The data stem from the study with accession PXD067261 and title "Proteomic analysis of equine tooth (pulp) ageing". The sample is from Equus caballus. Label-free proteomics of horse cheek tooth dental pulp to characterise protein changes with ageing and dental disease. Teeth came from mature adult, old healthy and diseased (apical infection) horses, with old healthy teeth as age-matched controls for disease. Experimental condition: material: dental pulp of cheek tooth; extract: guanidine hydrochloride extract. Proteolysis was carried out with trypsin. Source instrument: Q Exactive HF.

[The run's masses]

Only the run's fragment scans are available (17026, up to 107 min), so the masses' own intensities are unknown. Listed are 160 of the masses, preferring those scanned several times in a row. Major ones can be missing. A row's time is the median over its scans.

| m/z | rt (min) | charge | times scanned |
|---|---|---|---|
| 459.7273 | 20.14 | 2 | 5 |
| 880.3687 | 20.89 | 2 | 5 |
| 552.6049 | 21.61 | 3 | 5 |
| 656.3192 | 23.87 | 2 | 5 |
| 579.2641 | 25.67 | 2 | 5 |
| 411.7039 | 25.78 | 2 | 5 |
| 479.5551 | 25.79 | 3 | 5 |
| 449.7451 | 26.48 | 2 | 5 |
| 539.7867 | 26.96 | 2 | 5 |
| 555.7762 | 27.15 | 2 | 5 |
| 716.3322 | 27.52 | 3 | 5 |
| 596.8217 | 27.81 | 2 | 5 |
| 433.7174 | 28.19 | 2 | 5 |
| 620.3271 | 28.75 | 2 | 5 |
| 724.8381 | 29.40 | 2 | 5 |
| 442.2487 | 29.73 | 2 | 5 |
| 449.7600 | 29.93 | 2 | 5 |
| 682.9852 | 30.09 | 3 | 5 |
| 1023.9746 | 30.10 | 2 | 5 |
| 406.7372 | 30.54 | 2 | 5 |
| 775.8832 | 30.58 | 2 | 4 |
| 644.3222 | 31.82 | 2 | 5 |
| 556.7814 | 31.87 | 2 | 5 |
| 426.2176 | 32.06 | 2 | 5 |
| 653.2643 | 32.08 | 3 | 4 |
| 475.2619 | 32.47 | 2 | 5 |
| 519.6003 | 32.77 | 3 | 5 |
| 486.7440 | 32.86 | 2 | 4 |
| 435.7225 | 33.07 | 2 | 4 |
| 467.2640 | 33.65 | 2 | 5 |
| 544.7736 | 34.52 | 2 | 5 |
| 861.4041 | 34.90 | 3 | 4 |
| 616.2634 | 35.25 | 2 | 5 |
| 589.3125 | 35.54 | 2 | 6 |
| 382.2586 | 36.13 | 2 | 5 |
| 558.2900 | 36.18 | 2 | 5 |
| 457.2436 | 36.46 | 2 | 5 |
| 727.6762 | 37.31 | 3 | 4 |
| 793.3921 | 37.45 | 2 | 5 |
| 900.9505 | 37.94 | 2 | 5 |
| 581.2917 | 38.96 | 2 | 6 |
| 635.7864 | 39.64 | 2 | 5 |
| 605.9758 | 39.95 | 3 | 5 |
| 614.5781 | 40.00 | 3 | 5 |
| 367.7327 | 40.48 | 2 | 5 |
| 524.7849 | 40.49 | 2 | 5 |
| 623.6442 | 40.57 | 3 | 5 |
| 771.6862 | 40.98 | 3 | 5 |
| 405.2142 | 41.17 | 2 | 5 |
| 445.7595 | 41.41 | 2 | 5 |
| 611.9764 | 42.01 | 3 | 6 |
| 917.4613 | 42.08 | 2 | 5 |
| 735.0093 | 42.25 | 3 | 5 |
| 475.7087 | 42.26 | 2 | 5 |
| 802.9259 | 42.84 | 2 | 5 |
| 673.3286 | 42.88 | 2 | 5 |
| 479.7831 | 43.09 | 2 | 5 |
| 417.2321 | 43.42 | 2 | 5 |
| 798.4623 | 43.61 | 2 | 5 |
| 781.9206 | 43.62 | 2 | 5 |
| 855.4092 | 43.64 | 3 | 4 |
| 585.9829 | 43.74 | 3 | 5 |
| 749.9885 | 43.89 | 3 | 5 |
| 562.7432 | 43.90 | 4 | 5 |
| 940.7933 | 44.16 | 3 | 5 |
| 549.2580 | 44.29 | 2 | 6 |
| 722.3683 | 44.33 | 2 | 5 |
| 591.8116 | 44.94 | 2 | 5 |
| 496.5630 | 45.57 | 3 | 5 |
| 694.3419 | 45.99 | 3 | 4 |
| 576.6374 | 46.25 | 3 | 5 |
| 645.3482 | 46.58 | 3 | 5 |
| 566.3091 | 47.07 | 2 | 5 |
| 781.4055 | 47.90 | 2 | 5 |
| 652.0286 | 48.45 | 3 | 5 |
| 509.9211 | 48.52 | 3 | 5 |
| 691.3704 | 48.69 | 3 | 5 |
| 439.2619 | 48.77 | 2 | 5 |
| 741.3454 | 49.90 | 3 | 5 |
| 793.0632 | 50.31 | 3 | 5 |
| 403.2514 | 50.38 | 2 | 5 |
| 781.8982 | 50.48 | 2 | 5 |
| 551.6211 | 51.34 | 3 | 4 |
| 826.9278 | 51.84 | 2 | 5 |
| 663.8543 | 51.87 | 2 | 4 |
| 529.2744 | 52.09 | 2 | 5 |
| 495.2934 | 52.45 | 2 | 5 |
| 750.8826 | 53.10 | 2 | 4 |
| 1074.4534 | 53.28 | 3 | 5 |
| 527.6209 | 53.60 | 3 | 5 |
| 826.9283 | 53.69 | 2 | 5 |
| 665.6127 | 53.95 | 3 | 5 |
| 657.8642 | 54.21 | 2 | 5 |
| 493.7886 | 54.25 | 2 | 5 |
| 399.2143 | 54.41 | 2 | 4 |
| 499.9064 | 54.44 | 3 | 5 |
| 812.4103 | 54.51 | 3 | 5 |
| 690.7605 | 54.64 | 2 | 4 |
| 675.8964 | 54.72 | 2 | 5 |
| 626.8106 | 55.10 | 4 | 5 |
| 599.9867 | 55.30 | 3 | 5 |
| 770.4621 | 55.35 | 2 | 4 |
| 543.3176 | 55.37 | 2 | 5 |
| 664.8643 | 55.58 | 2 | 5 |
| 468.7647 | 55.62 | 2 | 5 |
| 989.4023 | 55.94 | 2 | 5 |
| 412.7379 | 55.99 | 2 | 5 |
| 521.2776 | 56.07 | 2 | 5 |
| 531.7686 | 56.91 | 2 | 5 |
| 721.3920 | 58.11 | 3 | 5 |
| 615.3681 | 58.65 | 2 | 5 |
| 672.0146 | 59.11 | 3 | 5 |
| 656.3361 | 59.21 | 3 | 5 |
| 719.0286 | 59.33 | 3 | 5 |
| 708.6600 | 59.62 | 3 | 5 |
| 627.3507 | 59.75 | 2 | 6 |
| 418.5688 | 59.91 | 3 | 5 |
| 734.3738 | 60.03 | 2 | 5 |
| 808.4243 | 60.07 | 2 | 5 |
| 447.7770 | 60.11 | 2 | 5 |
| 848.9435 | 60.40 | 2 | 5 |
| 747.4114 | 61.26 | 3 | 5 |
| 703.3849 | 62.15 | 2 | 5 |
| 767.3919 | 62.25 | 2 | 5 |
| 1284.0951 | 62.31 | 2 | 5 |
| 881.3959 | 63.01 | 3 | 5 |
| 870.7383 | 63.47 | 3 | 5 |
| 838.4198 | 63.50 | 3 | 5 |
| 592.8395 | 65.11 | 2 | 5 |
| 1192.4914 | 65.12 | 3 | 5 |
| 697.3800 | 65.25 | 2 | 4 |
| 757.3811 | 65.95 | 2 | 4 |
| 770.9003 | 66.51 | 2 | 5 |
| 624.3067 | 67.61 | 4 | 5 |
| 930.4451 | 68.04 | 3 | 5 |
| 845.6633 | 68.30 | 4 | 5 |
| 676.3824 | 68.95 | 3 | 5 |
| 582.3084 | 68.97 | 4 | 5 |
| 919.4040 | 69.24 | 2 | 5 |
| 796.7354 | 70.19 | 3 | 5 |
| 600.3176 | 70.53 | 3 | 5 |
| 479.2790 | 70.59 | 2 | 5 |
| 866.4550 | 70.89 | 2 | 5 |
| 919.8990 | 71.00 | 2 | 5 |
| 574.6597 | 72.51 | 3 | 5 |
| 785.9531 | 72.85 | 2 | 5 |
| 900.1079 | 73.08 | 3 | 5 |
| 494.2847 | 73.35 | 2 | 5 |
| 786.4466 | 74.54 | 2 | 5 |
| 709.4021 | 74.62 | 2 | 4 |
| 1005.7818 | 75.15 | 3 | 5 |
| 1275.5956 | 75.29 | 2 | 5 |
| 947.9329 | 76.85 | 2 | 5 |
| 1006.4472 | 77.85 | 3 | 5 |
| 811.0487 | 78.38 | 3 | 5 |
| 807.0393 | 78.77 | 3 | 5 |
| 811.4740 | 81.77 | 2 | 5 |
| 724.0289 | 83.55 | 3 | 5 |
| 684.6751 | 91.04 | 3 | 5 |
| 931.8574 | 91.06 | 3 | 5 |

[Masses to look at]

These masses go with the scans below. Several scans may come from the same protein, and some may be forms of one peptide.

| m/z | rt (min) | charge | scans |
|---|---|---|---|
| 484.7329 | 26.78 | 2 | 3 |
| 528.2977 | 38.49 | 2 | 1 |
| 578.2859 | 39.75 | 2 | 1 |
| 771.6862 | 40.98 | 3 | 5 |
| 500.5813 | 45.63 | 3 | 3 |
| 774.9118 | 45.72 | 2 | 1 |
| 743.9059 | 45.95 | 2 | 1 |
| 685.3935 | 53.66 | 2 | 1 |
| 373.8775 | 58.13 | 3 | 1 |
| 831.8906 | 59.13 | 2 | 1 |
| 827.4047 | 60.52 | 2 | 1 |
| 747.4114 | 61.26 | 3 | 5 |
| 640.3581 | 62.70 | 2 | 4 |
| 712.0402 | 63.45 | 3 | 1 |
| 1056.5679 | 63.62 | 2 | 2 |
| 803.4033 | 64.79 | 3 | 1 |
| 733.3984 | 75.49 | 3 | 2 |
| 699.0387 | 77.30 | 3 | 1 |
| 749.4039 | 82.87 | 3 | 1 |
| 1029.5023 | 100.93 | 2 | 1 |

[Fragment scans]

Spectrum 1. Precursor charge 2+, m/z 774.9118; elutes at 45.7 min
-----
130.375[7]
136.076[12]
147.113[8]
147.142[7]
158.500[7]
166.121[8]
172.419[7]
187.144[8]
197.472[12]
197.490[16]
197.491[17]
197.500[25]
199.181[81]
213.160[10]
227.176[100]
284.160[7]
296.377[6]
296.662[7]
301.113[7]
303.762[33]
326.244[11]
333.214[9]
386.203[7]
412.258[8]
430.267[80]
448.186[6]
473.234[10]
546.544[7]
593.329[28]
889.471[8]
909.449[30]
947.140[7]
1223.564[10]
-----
Annotated peaks: 227.176 (b2) | 199.181 (a2) | 430.267 (y4) | 909.449 (y8) | 593.329 (y5) | 136.076 (Y immonium) | 326.244 (b3) | 1223.564 (y11) | 213.160 (int LV) | 333.214 (y3) | 147.113 (y1) | 412.258 (y4-H2O) | 301.113 (int NEG) | 284.160 (int PSV)
Potential peptides:
- ILVANEGC[+57.0215]VYPSVK: near certain, 99%
Protein: von Willebrand factor (VWF, A0A9L0R734)

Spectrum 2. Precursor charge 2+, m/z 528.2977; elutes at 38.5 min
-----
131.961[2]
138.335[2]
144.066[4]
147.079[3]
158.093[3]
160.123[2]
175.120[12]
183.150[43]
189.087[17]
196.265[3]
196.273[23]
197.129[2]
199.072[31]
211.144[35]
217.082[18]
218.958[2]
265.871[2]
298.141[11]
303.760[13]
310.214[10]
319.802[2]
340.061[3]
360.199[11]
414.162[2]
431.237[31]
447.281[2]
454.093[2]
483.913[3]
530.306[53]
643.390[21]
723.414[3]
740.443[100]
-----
Annotated peaks: 740.443 (y8) | 530.306 (y6) | 183.150 (int PL-CO) | 211.144 (int PL) | 431.237 (y5) | 199.072 (b2-H2O) | 643.390 (y7) | 217.082 (b2) | 189.087 (a2) | 175.120 (y1) | 360.199 (y4) | 298.141 (b3-H2O) | 310.214 (int VPL) | 158.093 (y1-NH3) | 723.414 (y8-NH3) | 197.129 (int VP)
Potential peptides:
- DTVPLVAGGAR: near certain, 99%
Protein: Phosphoenolpyruvate carboxykinase [GTP], mitochondrial (PCK2, A0A3Q2GWV9)

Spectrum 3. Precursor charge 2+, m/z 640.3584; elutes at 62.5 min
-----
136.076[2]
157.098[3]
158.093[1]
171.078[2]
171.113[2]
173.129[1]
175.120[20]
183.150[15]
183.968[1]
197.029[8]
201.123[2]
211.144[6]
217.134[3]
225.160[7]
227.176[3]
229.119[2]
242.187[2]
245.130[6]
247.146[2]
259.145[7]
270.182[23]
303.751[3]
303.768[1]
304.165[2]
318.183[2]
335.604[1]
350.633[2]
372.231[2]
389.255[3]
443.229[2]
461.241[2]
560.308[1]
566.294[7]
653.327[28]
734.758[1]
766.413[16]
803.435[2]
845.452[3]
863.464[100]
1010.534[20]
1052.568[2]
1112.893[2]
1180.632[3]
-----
Annotated peaks: 863.464 (y7) | 653.327 (y5) | 270.182 (b3) | 1010.534 (y8) | 175.120 (y1) | 766.413 (y6) | 183.150 (int PI-CO) | 566.294 (y4) | 211.144 (int PI) | 245.130 (int FP) | 1180.632 (y10) | 157.098 (b2) | 217.134 (int FP-CO) | 845.452 (y7-H2O) | 229.119 (int VE) | 304.165 (y2) | 136.076 (Y immonium) | 461.241 (int PISY) | 171.113 (int GI) | 318.183 (int GIF) | 201.123 (int IS) | 242.187 (a3) | 560.308 (int PISYV) | 173.129 (int IS-CO) | 158.093 (y1-NH3)
Potential peptides:
- VGIFPISYVER: near certain, 99%
Protein: Sorbin and SH3 domain containing 2 (SORBS2, A0A3Q2H6X9)

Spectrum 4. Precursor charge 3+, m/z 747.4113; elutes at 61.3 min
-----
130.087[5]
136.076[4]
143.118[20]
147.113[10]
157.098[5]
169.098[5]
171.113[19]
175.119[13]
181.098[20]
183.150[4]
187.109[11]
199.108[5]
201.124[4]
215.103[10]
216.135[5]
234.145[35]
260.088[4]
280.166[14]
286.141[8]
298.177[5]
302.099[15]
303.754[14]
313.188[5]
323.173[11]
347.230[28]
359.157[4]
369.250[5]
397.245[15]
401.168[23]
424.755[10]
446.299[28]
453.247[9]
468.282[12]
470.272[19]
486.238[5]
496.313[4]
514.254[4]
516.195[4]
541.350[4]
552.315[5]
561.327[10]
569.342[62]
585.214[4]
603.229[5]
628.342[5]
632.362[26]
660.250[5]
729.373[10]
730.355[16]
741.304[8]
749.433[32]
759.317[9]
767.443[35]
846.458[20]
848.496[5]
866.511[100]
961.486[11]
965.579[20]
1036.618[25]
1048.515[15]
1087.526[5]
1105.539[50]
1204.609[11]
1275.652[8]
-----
Annotated peaks: 866.511 (b8) | 569.342 (b5) | 1105.539 (y11) | 234.145 (y2) | 767.443 (b7) | 749.433 (b7-H2O) | 446.299 (y4) | 347.230 (y3) | 632.362 (y6) | 1036.618 (b10) | 401.168 (int DVDA) | 965.579 (b9) | 143.118 (int VA-CO) | 846.458 (y8) | 181.098 (int PT-H2O) | 470.272 (b4) | 171.113 (int VA) | 302.099 (int DAD) | 1048.515 (y10) | 397.245 (int VVPT) | 280.166 (int VPT-H2O) | 468.282 (int PTVVA) | 1204.609 (y12) | 187.109 (int DV-CO) | 961.486 (y9) | 424.755 (b8-H2O²⁺) | 215.103 (int DV) | 729.373 (y7-H2O) | 561.327 (y5) | 147.113 (y1) | 453.247 (b4-NH3) | 286.141 (int VDA) | 1275.652 (y13) | 552.315 (b5-NH3) | 199.108 (int PT) | 298.177 (int VPT) | 369.250 (int VVAV) | 216.135 (y2-H2O) | 1087.526 (y11-H2O) | 157.098 (int VG) | 848.496 (b8-H2O) | 130.087 (y1-NH3) | 313.188 (int NVV) | 359.157 (int VGSD) | 260.088 (int GSD) | 541.350 (a5) | 201.124 (int TV)
Potential peptides:
- KQNVVPTVVAVGSDVDADVLSK: near certain, 99%
Protein: Collagen alpha-2(VI) chain (COL6A2, A0A9L0T114)

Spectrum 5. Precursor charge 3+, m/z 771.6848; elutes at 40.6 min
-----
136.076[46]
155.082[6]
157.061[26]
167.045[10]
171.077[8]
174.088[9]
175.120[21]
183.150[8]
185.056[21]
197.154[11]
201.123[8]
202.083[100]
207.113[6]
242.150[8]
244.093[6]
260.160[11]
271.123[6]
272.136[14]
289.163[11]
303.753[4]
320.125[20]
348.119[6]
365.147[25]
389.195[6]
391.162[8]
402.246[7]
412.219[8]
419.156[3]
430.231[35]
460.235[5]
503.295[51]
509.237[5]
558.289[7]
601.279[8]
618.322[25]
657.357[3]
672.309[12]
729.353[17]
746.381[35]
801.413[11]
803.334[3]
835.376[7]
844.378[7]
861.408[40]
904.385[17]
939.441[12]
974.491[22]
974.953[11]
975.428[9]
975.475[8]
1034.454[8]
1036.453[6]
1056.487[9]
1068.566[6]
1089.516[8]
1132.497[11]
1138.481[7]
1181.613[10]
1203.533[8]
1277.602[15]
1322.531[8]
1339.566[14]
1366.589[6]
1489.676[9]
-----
Annotated peaks: 202.083 (b2) | 503.295 (y4) | 136.076 (Y immonium) | 861.408 (y7) | 746.381 (y6) | 365.147 (b3) | 618.322 (y5) | 974.491 (y8) | 185.056 (b2-NH3) | 175.120 (y1) | 729.353 (y6-NH3) | 1277.602 (y11) | 1339.566 (b12) | 272.136 (y2-NH3) | 939.441 (y16²⁺) | 974.953 (y17²⁺) | 289.163 (y2) | 174.088 (a2) | 1489.676 (y13) | 1056.487 (y18²⁺) | 1089.516 (y9) | 1322.531 (b12-NH3) | 844.378 (y7-NH3) | 402.246 (y3) | 389.195 (int TMR) | 1036.453 (b9) | 348.119 (b3-NH3) | 244.093 (int DQ) | 460.235 (int ATMR) | 419.156 (b4-NH3)
Potential peptides:
- SNYATMRPDSTDIDQDTINR: near certain, 99%
Protein: Collagen alpha-2(VI) chain (COL6A2, A0A9L0T114)

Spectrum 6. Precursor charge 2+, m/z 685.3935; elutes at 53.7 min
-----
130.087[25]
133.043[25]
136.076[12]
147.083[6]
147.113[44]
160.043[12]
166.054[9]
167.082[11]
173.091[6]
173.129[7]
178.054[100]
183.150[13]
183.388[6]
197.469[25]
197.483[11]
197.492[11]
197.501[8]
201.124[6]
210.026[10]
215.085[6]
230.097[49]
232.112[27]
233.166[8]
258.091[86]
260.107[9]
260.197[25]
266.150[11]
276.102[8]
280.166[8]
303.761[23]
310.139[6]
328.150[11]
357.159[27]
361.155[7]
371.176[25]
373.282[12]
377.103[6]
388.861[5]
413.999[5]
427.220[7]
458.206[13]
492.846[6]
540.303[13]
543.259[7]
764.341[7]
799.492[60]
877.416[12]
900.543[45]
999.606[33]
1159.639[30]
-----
Annotated peaks: 799.492 (y7) | 900.543 (y8) | 147.113 (y1) | 999.606 (y9) | 1159.639 (y10) | 357.159 (int PC[+57.0215]V) | 371.176 (b3) | 260.197 (y2) | 130.087 (y1-NH3) | 133.043 (C(cam) immonium) | 458.206 (int PC[+57.0215]VT) | 540.303 (int PETVL) | 183.150 (a2) | 373.282 (y3) | 328.150 (int TPE) | 427.220 (int VTPE) | 361.155 (int C[+57.0215]VT) | 310.139 (int TPE-H2O)
Potential peptides:
- IPC[+57.0215]VTPETVLIK: near certain, 99%
Protein: Ankyrin-1 (ANK1, A0A3Q2H0W2)

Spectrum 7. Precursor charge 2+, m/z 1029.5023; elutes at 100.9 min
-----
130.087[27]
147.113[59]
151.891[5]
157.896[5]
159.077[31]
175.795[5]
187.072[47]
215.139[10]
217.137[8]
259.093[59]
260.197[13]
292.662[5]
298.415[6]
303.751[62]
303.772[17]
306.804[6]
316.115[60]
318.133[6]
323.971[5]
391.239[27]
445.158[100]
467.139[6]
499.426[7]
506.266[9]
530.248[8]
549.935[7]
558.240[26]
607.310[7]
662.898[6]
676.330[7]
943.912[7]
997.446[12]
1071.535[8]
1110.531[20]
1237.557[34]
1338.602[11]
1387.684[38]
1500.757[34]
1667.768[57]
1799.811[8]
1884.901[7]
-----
Annotated peaks: 445.158 (b4) | 316.115 (b3) | 147.113 (y1) | 259.093 (int EE) | 1667.768 (b15) | 187.072 (b2) | 1387.684 (y12) | 1237.557 (b11) | 1500.757 (y13) | 159.077 (a2) | 391.239 (y3) | 130.087 (y1-NH3) | 558.240 (b5) | 260.197 (y2) | 1338.602 (b12) | 215.139 (int TI) | 506.266 (y4) | 530.248 (a5) | 1071.535 (y9) | 607.310 (y5)
Potential peptides:
- DAEEIISQTIDTITDMIK, carrying a sodium ion in place of a proton (+21.982 Da) at an undetermined site: very likely, 90%
Protein: Collagen alpha-1(VI) chain (COL6A1, A0A3Q2KM06)

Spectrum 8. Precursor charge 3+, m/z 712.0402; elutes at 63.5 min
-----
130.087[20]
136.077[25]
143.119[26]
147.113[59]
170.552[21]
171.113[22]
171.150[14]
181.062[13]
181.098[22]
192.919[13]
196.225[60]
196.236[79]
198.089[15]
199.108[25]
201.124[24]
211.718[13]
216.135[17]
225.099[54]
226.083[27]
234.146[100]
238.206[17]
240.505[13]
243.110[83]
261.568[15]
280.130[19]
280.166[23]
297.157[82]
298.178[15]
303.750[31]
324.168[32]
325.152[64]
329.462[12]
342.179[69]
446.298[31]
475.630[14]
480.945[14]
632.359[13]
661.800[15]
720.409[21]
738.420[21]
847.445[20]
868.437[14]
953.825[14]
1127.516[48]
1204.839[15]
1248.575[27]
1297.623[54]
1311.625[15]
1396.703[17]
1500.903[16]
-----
Relative to scan 4, this peptide measures about 106.11 Da lighter. The peaks in common include that scan's y1, y2, y4 and y6.
Annotated peaks: 234.146 (y2) | 243.110 (b2) | 342.179 (b3) | 325.152 (b3-NH3) | 147.113 (y1) | 1297.623 (y13) | 225.099 (b2-H2O) | 1127.516 (y11) | 324.168 (b3-H2O) | 446.298 (y4) | 226.083 (b2-NH3) | 143.119 (int VA-CO) | 199.108 (int PT) | 201.124 (int TV) | 280.166 (int VPT-H2O) | 181.098 (int PT-H2O) | 171.113 (int VA) | 738.420 (b7) | 720.409 (b7-H2O) | 130.087 (y1-NH3) | 847.445 (y17²⁺) | 216.135 (y2-H2O) | 1396.703 (y14) | 298.178 (int VPT) | 868.437 (y8) | 632.359 (y6)
Potential peptides:
- QNVVPTVVAVGSDVDADVLSK plus a sodium ion in place of a proton (+21.982 Da), site not determined: very likely, 90%
Protein: Collagen alpha-2(VI) chain (COL6A2, A0A9L0T114)

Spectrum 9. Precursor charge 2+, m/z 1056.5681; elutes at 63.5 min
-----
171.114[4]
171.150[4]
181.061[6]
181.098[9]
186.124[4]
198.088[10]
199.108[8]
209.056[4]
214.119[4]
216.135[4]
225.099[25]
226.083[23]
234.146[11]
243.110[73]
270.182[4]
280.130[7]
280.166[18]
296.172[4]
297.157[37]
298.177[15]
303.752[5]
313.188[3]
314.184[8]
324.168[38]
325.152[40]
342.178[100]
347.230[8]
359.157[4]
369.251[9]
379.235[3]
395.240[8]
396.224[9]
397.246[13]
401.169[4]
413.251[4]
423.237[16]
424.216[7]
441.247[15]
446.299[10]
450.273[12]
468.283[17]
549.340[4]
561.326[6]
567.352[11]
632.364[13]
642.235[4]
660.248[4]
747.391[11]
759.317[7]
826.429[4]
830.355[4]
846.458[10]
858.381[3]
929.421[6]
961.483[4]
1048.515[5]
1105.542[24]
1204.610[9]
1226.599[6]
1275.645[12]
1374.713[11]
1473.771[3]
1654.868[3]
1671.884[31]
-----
Compared with scan 8, this peptide measures about 21.98 Da lighter. Shared peaks include scan 8's b2, b3, y2, y4 and y6. Shifted by that mass: scan 8's y8 to 846.458, y11 to 1105.542, y13 to 1275.645, y14 to 1374.713.
Annotated peaks: 342.178 (b3) | 243.110 (b2) | 325.152 (b3-NH3) | 324.168 (b3-H2O) | 1671.884 (y17) | 225.099 (b2-H2O) | 1105.542 (y11) | 226.083 (b2-NH3) | 280.166 (int VPT-H2O) | 468.283 (int PTVVA) | 423.237 (b4-H2O) | 298.177 (int VPT) | 441.247 (b4) | 397.246 (int VVPT) | 632.364 (y6) | 1275.645 (y13) | 234.146 (y2) | 747.391 (y7) | 567.352 (int PTVVAV) | 1374.713 (y14) | 846.458 (y8) | 446.299 (y4) | 1204.610 (y12) | 181.098 (int PT-H2O) | 369.251 (int VVAV) | 347.230 (y3) | 314.184 (a3) | 199.108 (int PT) | 424.216 (b4-NH3) | 561.326 (y5) | 1048.515 (y10) | 270.182 (int VVA) | 214.119 (int NV) | 401.169 (int DVDA) | 186.124 (int NV-CO) | 359.157 (int VGSD) | 216.135 (y2-H2O) | 413.251 (a4) | 961.483 (y9) | 171.114 (int VA) | 313.188 (int NVV) | 1473.771 (y15) | 1654.868 (y17-NH3)
Potential peptides:
- QNVVPTVVAVGSDVDADVLSK: near certain, 99%
Protein: Collagen alpha-2(VI) chain (COL6A2, A0A9L0T114)

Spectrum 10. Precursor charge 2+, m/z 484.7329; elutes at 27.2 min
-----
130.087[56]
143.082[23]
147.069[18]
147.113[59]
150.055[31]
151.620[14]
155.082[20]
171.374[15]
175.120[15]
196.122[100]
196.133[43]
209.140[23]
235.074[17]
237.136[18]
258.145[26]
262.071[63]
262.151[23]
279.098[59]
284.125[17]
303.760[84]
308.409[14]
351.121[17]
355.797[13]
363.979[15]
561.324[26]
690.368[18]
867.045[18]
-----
Annotated peaks: 147.113 (y1) | 279.098 (b2) | 130.087 (y1-NH3) | 561.324 (y5) | 690.368 (y6)
Potential peptides:
- YDEEITAK: likely, 70%
- something unlisted: long shot, 30%
Protein: Homeobox protein cut-like (CUX1, A0A3Q2H300), if the peptide is right

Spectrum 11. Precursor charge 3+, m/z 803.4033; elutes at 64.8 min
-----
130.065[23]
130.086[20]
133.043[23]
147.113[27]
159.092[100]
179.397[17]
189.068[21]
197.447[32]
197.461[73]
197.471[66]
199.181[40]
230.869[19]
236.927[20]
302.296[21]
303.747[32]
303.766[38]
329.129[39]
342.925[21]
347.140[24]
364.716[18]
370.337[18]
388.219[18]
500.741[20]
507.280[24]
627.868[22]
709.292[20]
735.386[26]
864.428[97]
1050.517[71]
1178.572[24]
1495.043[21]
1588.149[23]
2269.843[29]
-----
Annotated peaks: 159.092 (W immonium) | 864.428 (y8) | 1050.517 (y9) | 199.181 (a2) | 329.129 (int C[+57.0215]SV-H2O) | 147.113 (y1) | 735.386 (y7) | 1178.572 (y10) | 347.140 (int C[+57.0215]SV) | 507.280 (y5) | 133.043 (C(cam) immonium) | 130.086 (y1-NH3) | 388.219 (y4-H2O)
Potential peptides:
- LLC[+57.0215]SVIGGTEQAQWEDITGTTK via the M+1 peak: very likely, 90%
Protein: Ankyrin-1 (ANK1, A0A3Q2H0W2)

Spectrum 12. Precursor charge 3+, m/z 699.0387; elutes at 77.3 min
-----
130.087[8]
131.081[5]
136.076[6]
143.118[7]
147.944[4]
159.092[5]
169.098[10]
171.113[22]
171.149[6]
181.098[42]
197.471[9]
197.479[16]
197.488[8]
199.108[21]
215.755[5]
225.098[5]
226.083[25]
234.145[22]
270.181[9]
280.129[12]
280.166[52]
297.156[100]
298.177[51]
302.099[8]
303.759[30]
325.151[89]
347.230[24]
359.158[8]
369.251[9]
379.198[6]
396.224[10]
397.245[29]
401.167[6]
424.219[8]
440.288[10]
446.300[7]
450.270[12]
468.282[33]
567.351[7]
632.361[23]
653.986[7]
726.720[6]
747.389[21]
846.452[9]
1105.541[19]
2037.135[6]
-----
Compared with scan 9, this peptide measures about 17.03 Da lighter. Recurring here: that scan's y2, y3, y4, y6, y7, y8 and y11. Moved by the same mass: that scan's b2 to 226.083, b3 to 325.151, b4 to 424.219.
Annotated peaks: 297.156 (a3) | 325.151 (b3) | 280.166 (int VPT-H2O) | 298.177 (int VPT) | 181.098 (int PT-H2O) | 468.282 (int PTVVA) | 397.245 (int VVPT) | 226.083 (b2) | 347.230 (y3) | 632.361 (y6) | 171.113 (int VA) | 234.145 (y2) | 199.108 (int PT) | 747.389 (y7) | 1105.541 (y11) | 396.224 (a4) | 846.452 (y8) | 369.251 (int VVAV) | 270.181 (int VVA) | 424.219 (b4) | 302.099 (int DAD) | 130.087 (y1-NH3) | 359.158 (int VGSD) | 446.300 (y4) | 567.351 (int PTVVAV) | 143.118 (int VA-CO) | 401.167 (int DVDA)
Potential peptides:
- [-17.0265]-QNVVPTVVAVGSDVDADVLSK: near certain, 99%
Protein: Collagen alpha-2(VI) chain (COL6A2, A0A9L0T114)

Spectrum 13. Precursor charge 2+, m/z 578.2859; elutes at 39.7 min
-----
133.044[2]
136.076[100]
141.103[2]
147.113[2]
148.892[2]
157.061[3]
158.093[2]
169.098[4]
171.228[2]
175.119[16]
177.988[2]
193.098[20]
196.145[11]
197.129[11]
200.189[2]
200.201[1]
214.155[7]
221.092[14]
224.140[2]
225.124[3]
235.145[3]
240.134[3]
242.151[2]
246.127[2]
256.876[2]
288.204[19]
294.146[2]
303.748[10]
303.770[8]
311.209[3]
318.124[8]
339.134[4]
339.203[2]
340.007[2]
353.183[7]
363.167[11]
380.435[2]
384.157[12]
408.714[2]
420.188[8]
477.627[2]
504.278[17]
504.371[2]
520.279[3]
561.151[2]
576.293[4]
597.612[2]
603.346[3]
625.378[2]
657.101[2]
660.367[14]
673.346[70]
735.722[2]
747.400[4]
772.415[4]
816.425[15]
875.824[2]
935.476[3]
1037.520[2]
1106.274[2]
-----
Annotated peaks: 136.076 (Y immonium) | 673.346 (y6) | 193.098 (a2) | 175.119 (y1) | 221.092 (b2) | 384.157 (b3) | 197.129 (int VP) | 318.124 (y2-NH3) | 576.293 (y5) | 772.415 (y7) | 169.098 (int PA) | 935.476 (y8) | 240.134 (int PAA) | 242.151 (int AAV) | 141.103 (int PA-CO) | 339.203 (int VPAA) | 133.044 (C(cam) immonium) | 158.093 (y1-NH3)
Potential peptides:
- GYYVPAAVC[+57.0215]R: near certain, 99%
Protein: Secreted phosphoprotein 24 (SPP2, F7DIX7)

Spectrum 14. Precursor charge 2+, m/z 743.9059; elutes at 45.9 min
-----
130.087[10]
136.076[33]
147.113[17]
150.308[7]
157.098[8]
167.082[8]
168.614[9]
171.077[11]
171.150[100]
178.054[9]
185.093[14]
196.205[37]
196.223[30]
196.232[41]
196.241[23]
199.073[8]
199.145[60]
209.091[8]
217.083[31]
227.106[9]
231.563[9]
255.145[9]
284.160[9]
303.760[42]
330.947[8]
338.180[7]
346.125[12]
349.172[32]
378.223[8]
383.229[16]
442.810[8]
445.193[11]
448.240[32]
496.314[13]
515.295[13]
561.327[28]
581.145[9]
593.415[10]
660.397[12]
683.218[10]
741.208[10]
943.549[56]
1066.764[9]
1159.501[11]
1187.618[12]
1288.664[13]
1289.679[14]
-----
Annotated peaks: 171.150 (a2) | 199.145 (b2) | 943.549 (y9) | 448.240 (y4) | 349.172 (y3) | 217.083 (int TD) | 561.327 (y5) | 147.113 (y1) | 383.229 (int PSVV) | 185.093 (int PS) | 1288.664 (y12) | 496.314 (int PSVVL) | 1187.618 (y11) | 660.397 (y6) | 346.125 (int TDE) | 445.193 (int VTDE) | 130.087 (y1-NH3) | 284.160 (int PSV) | 167.082 (int PS-H2O) | 199.073 (int TD-H2O) | 157.098 (int PS-CO)
Potential peptides:
- VVTDEPSVVLVSDK: near certain, 99%
Protein: Ankyrin-1 (ANK1, A0A3Q2H0W2)

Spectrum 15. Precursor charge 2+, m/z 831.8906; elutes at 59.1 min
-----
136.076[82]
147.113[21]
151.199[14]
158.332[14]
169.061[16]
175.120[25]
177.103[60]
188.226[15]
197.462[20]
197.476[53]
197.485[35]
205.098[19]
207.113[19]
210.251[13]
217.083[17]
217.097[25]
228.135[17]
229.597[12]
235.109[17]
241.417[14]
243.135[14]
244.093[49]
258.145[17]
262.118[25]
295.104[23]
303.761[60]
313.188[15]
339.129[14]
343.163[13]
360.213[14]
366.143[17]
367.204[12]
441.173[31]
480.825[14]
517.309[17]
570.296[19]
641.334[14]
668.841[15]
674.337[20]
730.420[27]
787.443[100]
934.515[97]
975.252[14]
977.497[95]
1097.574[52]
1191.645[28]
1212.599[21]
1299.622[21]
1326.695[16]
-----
Annotated peaks: 787.443 (y7) | 934.515 (y8) | 136.076 (Y immonium) | 1097.574 (y9) | 730.420 (y6) | 175.120 (y1) | 217.097 (b2-H2O) | 1212.599 (y10) | 1299.622 (y11) | 207.113 (a2) | 517.309 (y4) | 235.109 (b2)
Potential peptides:
- FSESDYFGNVLQTR: near certain, 99%
Protein: Phosphate regulating endopeptidase X-linked (PHEX, F6ZQA0)

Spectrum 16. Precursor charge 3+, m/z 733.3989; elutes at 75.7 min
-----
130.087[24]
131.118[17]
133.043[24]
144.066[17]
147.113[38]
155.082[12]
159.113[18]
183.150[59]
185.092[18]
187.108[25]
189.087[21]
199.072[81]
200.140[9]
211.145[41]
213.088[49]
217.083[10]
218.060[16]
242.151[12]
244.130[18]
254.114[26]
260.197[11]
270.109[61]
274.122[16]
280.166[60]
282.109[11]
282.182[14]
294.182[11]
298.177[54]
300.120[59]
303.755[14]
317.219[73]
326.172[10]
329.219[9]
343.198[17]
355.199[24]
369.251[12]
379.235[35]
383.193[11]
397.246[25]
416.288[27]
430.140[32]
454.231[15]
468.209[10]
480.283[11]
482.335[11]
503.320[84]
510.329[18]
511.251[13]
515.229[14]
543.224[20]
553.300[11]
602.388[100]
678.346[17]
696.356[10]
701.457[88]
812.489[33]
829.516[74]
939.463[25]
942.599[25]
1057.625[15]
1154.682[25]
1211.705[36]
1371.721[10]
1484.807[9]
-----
Annotated peaks: 602.388 (y6) | 701.457 (y7) | 503.320 (y5) | 199.072 (b2-H2O) | 829.516 (y8) | 317.219 (y3) | 270.109 (int GPD) | 280.166 (int PLS-H2O) | 183.150 (int PL-CO) | 300.120 (b3-H2O) | 298.177 (int PLS) | 213.088 (int PD) | 211.145 (int PL) | 147.113 (y1) | 1211.705 (y12) | 812.489 (y8-NH3) | 430.140 (int C[+57.0215]GPD) | 416.288 (y4) | 1154.682 (y11) | 942.599 (y9) | 397.246 (int PLSV) | 187.108 (int SV) | 133.043 (C(cam) immonium) | 130.087 (y1-NH3) | 189.087 (a2) | 510.329 (int PLSVL) | 159.113 (y3²⁺) | 185.092 (int PD-CO) | 244.130 (int SVG) | 343.198 (int VSVG) | 274.122 (int LC[+57.0215]) | 218.060 (int C[+57.0215]G) | 1057.625 (y10) | 454.231 (int PDIQ) | 155.082 (int GP) | 242.151 (int IQ) | 553.300 (int PDIQV) | 260.197 (y2) | 383.193 (int GPDI) | 1371.721 (y13) | 217.083 (b2) | 326.172 (int PDI) | 696.356 (b7-H2O) | 1484.807 (y14)
Potential peptides:
- DTTPLSVLC[+57.0215]GPDIQVVSVGIK: near certain, 99%
Protein: Collagen alpha-1(VI) chain (COL6A1, A0A3Q2KM06)

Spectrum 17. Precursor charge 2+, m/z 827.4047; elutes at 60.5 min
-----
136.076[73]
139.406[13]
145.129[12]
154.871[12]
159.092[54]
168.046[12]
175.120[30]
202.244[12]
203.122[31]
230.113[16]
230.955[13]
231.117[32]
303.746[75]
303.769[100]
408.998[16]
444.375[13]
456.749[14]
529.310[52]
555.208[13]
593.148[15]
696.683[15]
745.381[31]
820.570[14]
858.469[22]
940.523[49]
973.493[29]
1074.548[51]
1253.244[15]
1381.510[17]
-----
Annotated peaks: 136.076 (Y immonium) | 159.092 (W immonium) | 529.310 (y5) | 1074.548 (y10) | 231.117 (b2) | 203.122 (a2) | 745.381 (y7) | 175.120 (y1) | 973.493 (y9) | 858.469 (y8)
Potential peptides:
- MVYWTDISEPSIGR: near certain, 99%
Protein: Nidogen-1 (NID1, F6XH19)

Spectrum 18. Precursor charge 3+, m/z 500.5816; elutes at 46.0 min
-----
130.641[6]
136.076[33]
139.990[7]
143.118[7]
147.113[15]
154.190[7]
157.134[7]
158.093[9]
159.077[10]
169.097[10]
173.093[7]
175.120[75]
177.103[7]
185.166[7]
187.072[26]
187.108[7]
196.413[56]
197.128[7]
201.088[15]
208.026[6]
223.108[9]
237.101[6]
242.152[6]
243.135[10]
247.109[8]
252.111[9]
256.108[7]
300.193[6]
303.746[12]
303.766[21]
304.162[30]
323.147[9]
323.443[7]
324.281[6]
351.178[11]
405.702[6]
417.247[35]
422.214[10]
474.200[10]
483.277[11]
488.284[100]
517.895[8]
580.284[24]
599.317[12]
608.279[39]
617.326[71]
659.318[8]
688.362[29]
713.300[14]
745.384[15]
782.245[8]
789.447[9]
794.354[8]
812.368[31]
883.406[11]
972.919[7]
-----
Annotated peaks: 488.284 (y4) | 175.120 (y1) | 617.326 (y5) | 608.279 (b7) | 417.247 (y3) | 812.368 (b9) | 304.162 (y2) | 688.362 (y6) | 187.072 (int GE) | 580.284 (a7) | 745.384 (y7) | 201.088 (int AE) | 599.317 (y5-H2O) | 883.406 (b10) | 351.178 (b4) | 243.135 (int LE) | 159.077 (int GE-CO) | 422.214 (b5) | 323.147 (int GGHA) | 158.093 (y1-NH3) | 252.111 (int GGH) | 794.354 (b9-H2O) | 173.093 (int AE-CO)
Potential peptides:
- VGGHAGEFGAEALER: near certain, 99%
Protein: a variant or close relative of Hemoglobin subunit alpha (HBA, P01958)

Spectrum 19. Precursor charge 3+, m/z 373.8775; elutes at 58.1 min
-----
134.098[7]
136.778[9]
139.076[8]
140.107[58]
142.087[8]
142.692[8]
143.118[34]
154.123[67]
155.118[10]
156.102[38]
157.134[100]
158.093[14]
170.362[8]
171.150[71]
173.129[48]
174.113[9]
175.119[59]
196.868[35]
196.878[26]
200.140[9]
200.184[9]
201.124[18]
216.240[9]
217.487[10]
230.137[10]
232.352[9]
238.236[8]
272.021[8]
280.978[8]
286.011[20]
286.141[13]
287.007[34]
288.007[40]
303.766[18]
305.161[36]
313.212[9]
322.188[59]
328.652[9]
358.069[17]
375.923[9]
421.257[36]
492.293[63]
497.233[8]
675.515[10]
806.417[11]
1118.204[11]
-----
Annotated peaks: 492.293 (y4) | 322.188 (y2) | 175.119 (y1) | 173.129 (a2) | 305.161 (y2-NH3) | 421.257 (y3) | 201.124 (b2) | 158.093 (y1-NH3) | 286.141 (int LGD) | 806.417 (y8)
Potential peptides:
- ISLGDAAAVFR: near certain, 99%
Protein: Collagen alpha-2(VI) chain (COL6A2, A0A9L0T114)

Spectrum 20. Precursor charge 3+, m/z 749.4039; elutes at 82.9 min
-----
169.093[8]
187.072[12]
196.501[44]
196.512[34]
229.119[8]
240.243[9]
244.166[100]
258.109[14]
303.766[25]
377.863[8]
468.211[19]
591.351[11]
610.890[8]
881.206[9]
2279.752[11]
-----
Annotated peaks: 244.166 (y2) | 468.211 (b5-H2O) | 258.109 (b3) | 187.072 (b2) | 591.351 (y5) | 229.119 (int LD)
Potential peptides:
- EGALDLSGLGAIDTTQLFSLPK: toss-up, 60%
- something unlisted: toss-up, 40%
Protein: Phosphoenolpyruvate carboxykinase [GTP], mitochondrial (PCK2, A0A3Q2GWV9), if the peptide is right

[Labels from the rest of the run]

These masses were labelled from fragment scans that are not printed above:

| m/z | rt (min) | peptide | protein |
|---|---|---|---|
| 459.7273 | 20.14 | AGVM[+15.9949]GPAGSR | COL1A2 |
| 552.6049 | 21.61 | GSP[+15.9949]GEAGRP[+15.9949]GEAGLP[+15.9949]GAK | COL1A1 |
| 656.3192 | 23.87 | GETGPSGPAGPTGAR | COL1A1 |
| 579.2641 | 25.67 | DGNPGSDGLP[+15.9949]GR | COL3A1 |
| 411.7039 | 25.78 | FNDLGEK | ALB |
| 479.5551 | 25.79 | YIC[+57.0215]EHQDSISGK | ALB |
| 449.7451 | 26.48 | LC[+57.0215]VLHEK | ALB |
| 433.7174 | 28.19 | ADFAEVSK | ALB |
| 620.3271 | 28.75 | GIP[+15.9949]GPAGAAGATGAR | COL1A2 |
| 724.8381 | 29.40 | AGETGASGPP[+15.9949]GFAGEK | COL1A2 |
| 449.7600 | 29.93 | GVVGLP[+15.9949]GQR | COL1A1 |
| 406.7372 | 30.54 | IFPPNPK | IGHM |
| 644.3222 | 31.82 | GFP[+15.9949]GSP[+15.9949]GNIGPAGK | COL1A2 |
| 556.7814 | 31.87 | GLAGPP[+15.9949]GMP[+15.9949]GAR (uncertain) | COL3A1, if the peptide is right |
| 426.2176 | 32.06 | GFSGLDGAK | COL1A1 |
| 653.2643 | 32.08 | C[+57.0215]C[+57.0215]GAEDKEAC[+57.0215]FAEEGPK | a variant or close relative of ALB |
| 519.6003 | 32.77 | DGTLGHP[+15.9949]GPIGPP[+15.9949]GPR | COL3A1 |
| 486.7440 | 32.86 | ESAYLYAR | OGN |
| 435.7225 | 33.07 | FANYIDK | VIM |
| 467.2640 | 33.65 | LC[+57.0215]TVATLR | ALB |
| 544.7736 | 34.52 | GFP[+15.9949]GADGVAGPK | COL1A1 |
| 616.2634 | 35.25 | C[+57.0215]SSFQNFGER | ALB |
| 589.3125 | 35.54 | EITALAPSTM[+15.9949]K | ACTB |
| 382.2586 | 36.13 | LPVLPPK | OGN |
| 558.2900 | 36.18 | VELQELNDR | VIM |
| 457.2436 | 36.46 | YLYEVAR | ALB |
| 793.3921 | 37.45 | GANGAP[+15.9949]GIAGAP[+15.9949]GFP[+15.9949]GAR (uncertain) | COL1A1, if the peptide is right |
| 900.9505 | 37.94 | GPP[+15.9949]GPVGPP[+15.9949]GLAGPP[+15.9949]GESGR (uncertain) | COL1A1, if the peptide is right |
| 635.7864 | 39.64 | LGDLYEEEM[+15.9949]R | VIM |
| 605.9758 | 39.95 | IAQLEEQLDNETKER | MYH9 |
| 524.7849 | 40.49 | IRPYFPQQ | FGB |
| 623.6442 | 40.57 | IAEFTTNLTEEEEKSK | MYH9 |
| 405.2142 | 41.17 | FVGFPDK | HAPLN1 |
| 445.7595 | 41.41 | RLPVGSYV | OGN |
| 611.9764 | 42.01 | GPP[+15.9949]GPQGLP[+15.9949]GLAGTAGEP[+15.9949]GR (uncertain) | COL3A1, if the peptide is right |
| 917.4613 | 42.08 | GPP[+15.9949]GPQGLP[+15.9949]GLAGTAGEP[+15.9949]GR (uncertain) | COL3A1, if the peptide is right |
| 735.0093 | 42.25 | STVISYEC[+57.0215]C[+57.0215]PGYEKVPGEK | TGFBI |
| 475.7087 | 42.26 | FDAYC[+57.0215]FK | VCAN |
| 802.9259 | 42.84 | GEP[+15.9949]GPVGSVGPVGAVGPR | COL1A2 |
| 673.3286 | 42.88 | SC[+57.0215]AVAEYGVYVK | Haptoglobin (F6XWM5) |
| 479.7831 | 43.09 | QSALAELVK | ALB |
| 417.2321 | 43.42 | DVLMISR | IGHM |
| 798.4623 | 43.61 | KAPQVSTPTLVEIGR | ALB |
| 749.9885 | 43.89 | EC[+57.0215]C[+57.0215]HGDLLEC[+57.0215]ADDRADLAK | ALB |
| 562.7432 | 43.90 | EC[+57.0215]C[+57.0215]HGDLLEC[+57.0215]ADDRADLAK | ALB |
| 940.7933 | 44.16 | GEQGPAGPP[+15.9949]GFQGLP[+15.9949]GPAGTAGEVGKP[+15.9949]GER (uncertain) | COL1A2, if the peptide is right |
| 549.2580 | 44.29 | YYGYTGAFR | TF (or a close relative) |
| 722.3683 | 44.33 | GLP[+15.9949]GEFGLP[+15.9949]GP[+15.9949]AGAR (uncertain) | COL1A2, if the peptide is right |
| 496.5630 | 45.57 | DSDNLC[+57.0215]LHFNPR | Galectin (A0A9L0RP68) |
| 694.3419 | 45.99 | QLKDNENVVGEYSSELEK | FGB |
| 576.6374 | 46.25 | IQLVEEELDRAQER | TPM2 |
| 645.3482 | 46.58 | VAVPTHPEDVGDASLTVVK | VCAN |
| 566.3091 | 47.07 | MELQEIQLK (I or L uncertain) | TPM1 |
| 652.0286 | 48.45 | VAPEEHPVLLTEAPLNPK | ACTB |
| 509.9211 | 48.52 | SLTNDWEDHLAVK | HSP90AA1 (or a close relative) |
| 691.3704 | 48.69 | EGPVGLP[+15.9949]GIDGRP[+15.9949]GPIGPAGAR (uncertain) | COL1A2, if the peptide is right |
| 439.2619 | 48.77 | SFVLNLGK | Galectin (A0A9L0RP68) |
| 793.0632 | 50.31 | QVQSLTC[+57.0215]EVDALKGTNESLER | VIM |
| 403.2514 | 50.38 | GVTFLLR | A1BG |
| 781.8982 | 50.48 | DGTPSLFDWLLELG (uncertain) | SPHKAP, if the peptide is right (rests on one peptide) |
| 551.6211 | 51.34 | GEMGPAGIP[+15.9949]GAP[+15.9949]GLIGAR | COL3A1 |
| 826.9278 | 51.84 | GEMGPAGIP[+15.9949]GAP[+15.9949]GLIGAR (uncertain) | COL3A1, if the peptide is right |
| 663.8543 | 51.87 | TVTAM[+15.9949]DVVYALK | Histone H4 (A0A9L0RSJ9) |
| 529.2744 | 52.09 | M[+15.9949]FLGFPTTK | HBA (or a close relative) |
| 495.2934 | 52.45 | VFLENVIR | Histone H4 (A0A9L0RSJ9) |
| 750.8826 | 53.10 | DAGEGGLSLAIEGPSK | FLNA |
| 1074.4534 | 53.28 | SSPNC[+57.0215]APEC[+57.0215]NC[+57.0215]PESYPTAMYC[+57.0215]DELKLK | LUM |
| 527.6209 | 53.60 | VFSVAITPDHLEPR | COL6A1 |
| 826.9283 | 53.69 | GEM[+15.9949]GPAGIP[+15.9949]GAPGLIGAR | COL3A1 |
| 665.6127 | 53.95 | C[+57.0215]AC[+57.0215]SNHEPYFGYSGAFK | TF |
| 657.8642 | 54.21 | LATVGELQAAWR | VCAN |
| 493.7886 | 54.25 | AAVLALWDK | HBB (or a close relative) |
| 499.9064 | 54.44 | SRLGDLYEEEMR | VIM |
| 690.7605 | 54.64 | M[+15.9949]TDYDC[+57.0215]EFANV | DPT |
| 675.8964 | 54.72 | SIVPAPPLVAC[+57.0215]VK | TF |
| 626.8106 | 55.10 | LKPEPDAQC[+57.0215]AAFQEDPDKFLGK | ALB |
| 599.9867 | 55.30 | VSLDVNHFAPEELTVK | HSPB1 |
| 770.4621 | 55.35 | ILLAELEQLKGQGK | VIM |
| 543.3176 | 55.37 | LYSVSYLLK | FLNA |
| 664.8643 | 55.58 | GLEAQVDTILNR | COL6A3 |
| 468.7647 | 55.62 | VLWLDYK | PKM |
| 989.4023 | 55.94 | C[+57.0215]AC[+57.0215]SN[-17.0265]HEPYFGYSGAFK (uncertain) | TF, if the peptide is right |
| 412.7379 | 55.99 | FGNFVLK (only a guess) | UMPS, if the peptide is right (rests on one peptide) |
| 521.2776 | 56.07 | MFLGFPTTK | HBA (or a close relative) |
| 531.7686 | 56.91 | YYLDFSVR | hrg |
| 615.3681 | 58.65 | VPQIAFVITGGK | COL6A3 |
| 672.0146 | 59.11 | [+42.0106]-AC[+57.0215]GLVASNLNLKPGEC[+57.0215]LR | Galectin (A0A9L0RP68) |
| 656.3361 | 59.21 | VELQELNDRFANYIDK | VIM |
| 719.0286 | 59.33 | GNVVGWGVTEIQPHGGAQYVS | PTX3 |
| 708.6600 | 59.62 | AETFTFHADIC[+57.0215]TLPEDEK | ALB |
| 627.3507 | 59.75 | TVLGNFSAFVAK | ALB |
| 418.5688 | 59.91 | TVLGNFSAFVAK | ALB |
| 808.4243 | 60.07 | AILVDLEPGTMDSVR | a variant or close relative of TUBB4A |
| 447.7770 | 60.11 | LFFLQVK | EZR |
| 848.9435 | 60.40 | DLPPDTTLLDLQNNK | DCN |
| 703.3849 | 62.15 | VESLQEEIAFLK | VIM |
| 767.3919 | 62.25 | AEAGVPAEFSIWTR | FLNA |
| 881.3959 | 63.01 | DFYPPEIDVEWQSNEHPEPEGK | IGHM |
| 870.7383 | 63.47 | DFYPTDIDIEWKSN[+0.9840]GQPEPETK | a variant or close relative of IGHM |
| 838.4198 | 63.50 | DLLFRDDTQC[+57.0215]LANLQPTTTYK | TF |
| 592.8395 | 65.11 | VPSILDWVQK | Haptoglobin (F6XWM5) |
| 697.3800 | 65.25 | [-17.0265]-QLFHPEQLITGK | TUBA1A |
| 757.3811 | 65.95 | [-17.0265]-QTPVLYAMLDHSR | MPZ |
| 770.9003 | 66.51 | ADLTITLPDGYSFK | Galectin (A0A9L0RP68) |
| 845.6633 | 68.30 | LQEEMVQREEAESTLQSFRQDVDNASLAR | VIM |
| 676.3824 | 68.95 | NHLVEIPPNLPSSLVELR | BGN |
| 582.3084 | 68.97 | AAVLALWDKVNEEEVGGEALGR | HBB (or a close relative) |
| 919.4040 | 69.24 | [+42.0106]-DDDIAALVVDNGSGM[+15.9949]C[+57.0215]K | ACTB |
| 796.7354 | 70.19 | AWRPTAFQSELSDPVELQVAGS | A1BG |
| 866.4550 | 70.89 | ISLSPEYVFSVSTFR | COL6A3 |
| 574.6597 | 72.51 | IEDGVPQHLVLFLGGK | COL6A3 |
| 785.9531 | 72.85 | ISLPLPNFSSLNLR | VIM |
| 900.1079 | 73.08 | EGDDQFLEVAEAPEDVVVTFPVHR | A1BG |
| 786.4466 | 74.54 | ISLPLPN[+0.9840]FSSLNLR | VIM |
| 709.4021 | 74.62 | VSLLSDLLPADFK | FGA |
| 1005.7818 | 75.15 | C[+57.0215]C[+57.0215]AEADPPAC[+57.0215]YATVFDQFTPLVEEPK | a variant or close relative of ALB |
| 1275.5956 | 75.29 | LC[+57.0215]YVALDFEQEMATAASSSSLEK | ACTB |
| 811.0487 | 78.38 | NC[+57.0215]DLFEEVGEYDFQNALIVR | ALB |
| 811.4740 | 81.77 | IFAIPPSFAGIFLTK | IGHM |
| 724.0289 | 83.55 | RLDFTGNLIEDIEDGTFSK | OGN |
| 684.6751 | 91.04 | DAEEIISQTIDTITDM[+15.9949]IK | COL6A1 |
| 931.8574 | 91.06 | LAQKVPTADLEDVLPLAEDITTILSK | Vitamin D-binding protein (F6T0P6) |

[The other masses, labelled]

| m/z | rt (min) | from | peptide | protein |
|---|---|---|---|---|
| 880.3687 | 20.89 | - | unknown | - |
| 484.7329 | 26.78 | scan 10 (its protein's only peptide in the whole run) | YDEEITAK (uncertain) | CUX1, if the peptide is right (rests on one peptide) |
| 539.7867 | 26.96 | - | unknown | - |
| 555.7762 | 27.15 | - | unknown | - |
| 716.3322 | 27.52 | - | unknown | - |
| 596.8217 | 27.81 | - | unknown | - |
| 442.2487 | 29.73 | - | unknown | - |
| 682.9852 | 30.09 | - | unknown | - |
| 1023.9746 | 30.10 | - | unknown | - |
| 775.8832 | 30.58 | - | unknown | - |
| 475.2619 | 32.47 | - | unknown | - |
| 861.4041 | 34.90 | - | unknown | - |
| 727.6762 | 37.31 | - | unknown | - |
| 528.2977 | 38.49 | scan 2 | DTVPLVAGGAR | PCK2 |
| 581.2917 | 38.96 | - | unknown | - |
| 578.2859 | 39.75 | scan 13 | GYYVPAAVC[+57.0215]R | SPP2 |
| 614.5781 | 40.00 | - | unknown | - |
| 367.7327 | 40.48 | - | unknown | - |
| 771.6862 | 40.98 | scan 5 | SNYATMRPDSTDIDQDTINR | COL6A2 |
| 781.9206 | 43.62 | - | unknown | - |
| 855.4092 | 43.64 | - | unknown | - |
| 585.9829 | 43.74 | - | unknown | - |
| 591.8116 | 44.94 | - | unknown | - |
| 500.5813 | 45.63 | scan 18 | VGGHAGEFGAEALER | a variant or close relative of HBA |
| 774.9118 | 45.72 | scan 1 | ILVANEGC[+57.0215]VYPSVK | VWF |
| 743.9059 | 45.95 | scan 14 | VVTDEPSVVLVSDK | ANK1 |
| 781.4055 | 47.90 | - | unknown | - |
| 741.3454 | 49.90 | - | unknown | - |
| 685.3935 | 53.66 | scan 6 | IPC[+57.0215]VTPETVLIK | ANK1 |
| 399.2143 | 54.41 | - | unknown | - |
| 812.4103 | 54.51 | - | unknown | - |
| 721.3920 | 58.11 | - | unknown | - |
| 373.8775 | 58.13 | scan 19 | ISLGDAAAVFR | COL6A2 |
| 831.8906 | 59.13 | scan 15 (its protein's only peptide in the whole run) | FSESDYFGNVLQTR | PHEX (rests on one peptide) |
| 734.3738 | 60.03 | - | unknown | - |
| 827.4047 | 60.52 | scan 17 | MVYWTDISEPSIGR | NID1 |
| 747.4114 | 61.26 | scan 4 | KQNVVPTVVAVGSDVDADVLSK | COL6A2 |
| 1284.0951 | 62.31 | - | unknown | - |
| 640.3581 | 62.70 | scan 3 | VGIFPISYVER | SORBS2 |
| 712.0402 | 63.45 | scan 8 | QNVVPTVVAVGSDVDADVLSK, carrying a sodium ion in place of a proton (+21.982 Da) at an undetermined site | COL6A2 |
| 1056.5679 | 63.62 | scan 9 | QNVVPTVVAVGSDVDADVLSK | COL6A2 |
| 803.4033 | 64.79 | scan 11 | LLC[+57.0215]SVIGGTEQAQWEDITGTTK via the M+1 peak | ANK1 |
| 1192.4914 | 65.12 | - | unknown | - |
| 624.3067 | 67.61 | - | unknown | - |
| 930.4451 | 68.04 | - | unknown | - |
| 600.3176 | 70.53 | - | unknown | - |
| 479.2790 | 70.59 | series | likely a PEG-type polymer or detergent, one of a series 44.026 Da apart in neutral mass | - |
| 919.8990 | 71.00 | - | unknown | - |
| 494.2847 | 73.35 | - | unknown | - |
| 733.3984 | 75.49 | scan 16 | DTTPLSVLC[+57.0215]GPDIQVVSVGIK | COL6A1 |
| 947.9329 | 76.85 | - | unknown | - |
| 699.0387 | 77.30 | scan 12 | [-17.0265]-QNVVPTVVAVGSDVDADVLSK | COL6A2 |
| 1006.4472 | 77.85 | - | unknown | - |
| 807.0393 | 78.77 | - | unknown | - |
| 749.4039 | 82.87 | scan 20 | EGALDLSGLGAIDTTQLFSLPK (uncertain) | PCK2, if the peptide is right |
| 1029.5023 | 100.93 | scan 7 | DAEEIISQTIDTITDMIK, carrying a sodium ion in place of a proton (+21.982 Da) at an undetermined site | COL6A1 |

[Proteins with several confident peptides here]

- Scans 4, 5, 8, 9, 12 and 19: 4 peptides of Collagen alpha-2(VI) chain (COL6A2, A0A9L0T114). These scans cover residues 209-228 and 961-993 of its 1014 residues.
- Scans 6, 11 and 14: 3 peptides of Ankyrin-1 (ANK1, A0A3Q2H0W2). These scans cover residues 821-834, 903-914 and 1213-1234 of its 1921 residues.
- Scans 7 and 16: 2 peptides of Collagen alpha-1(VI) chain (COL6A1, A0A3Q2KM06). These scans cover residues 223-240 and 737-757 of its 1027 residues.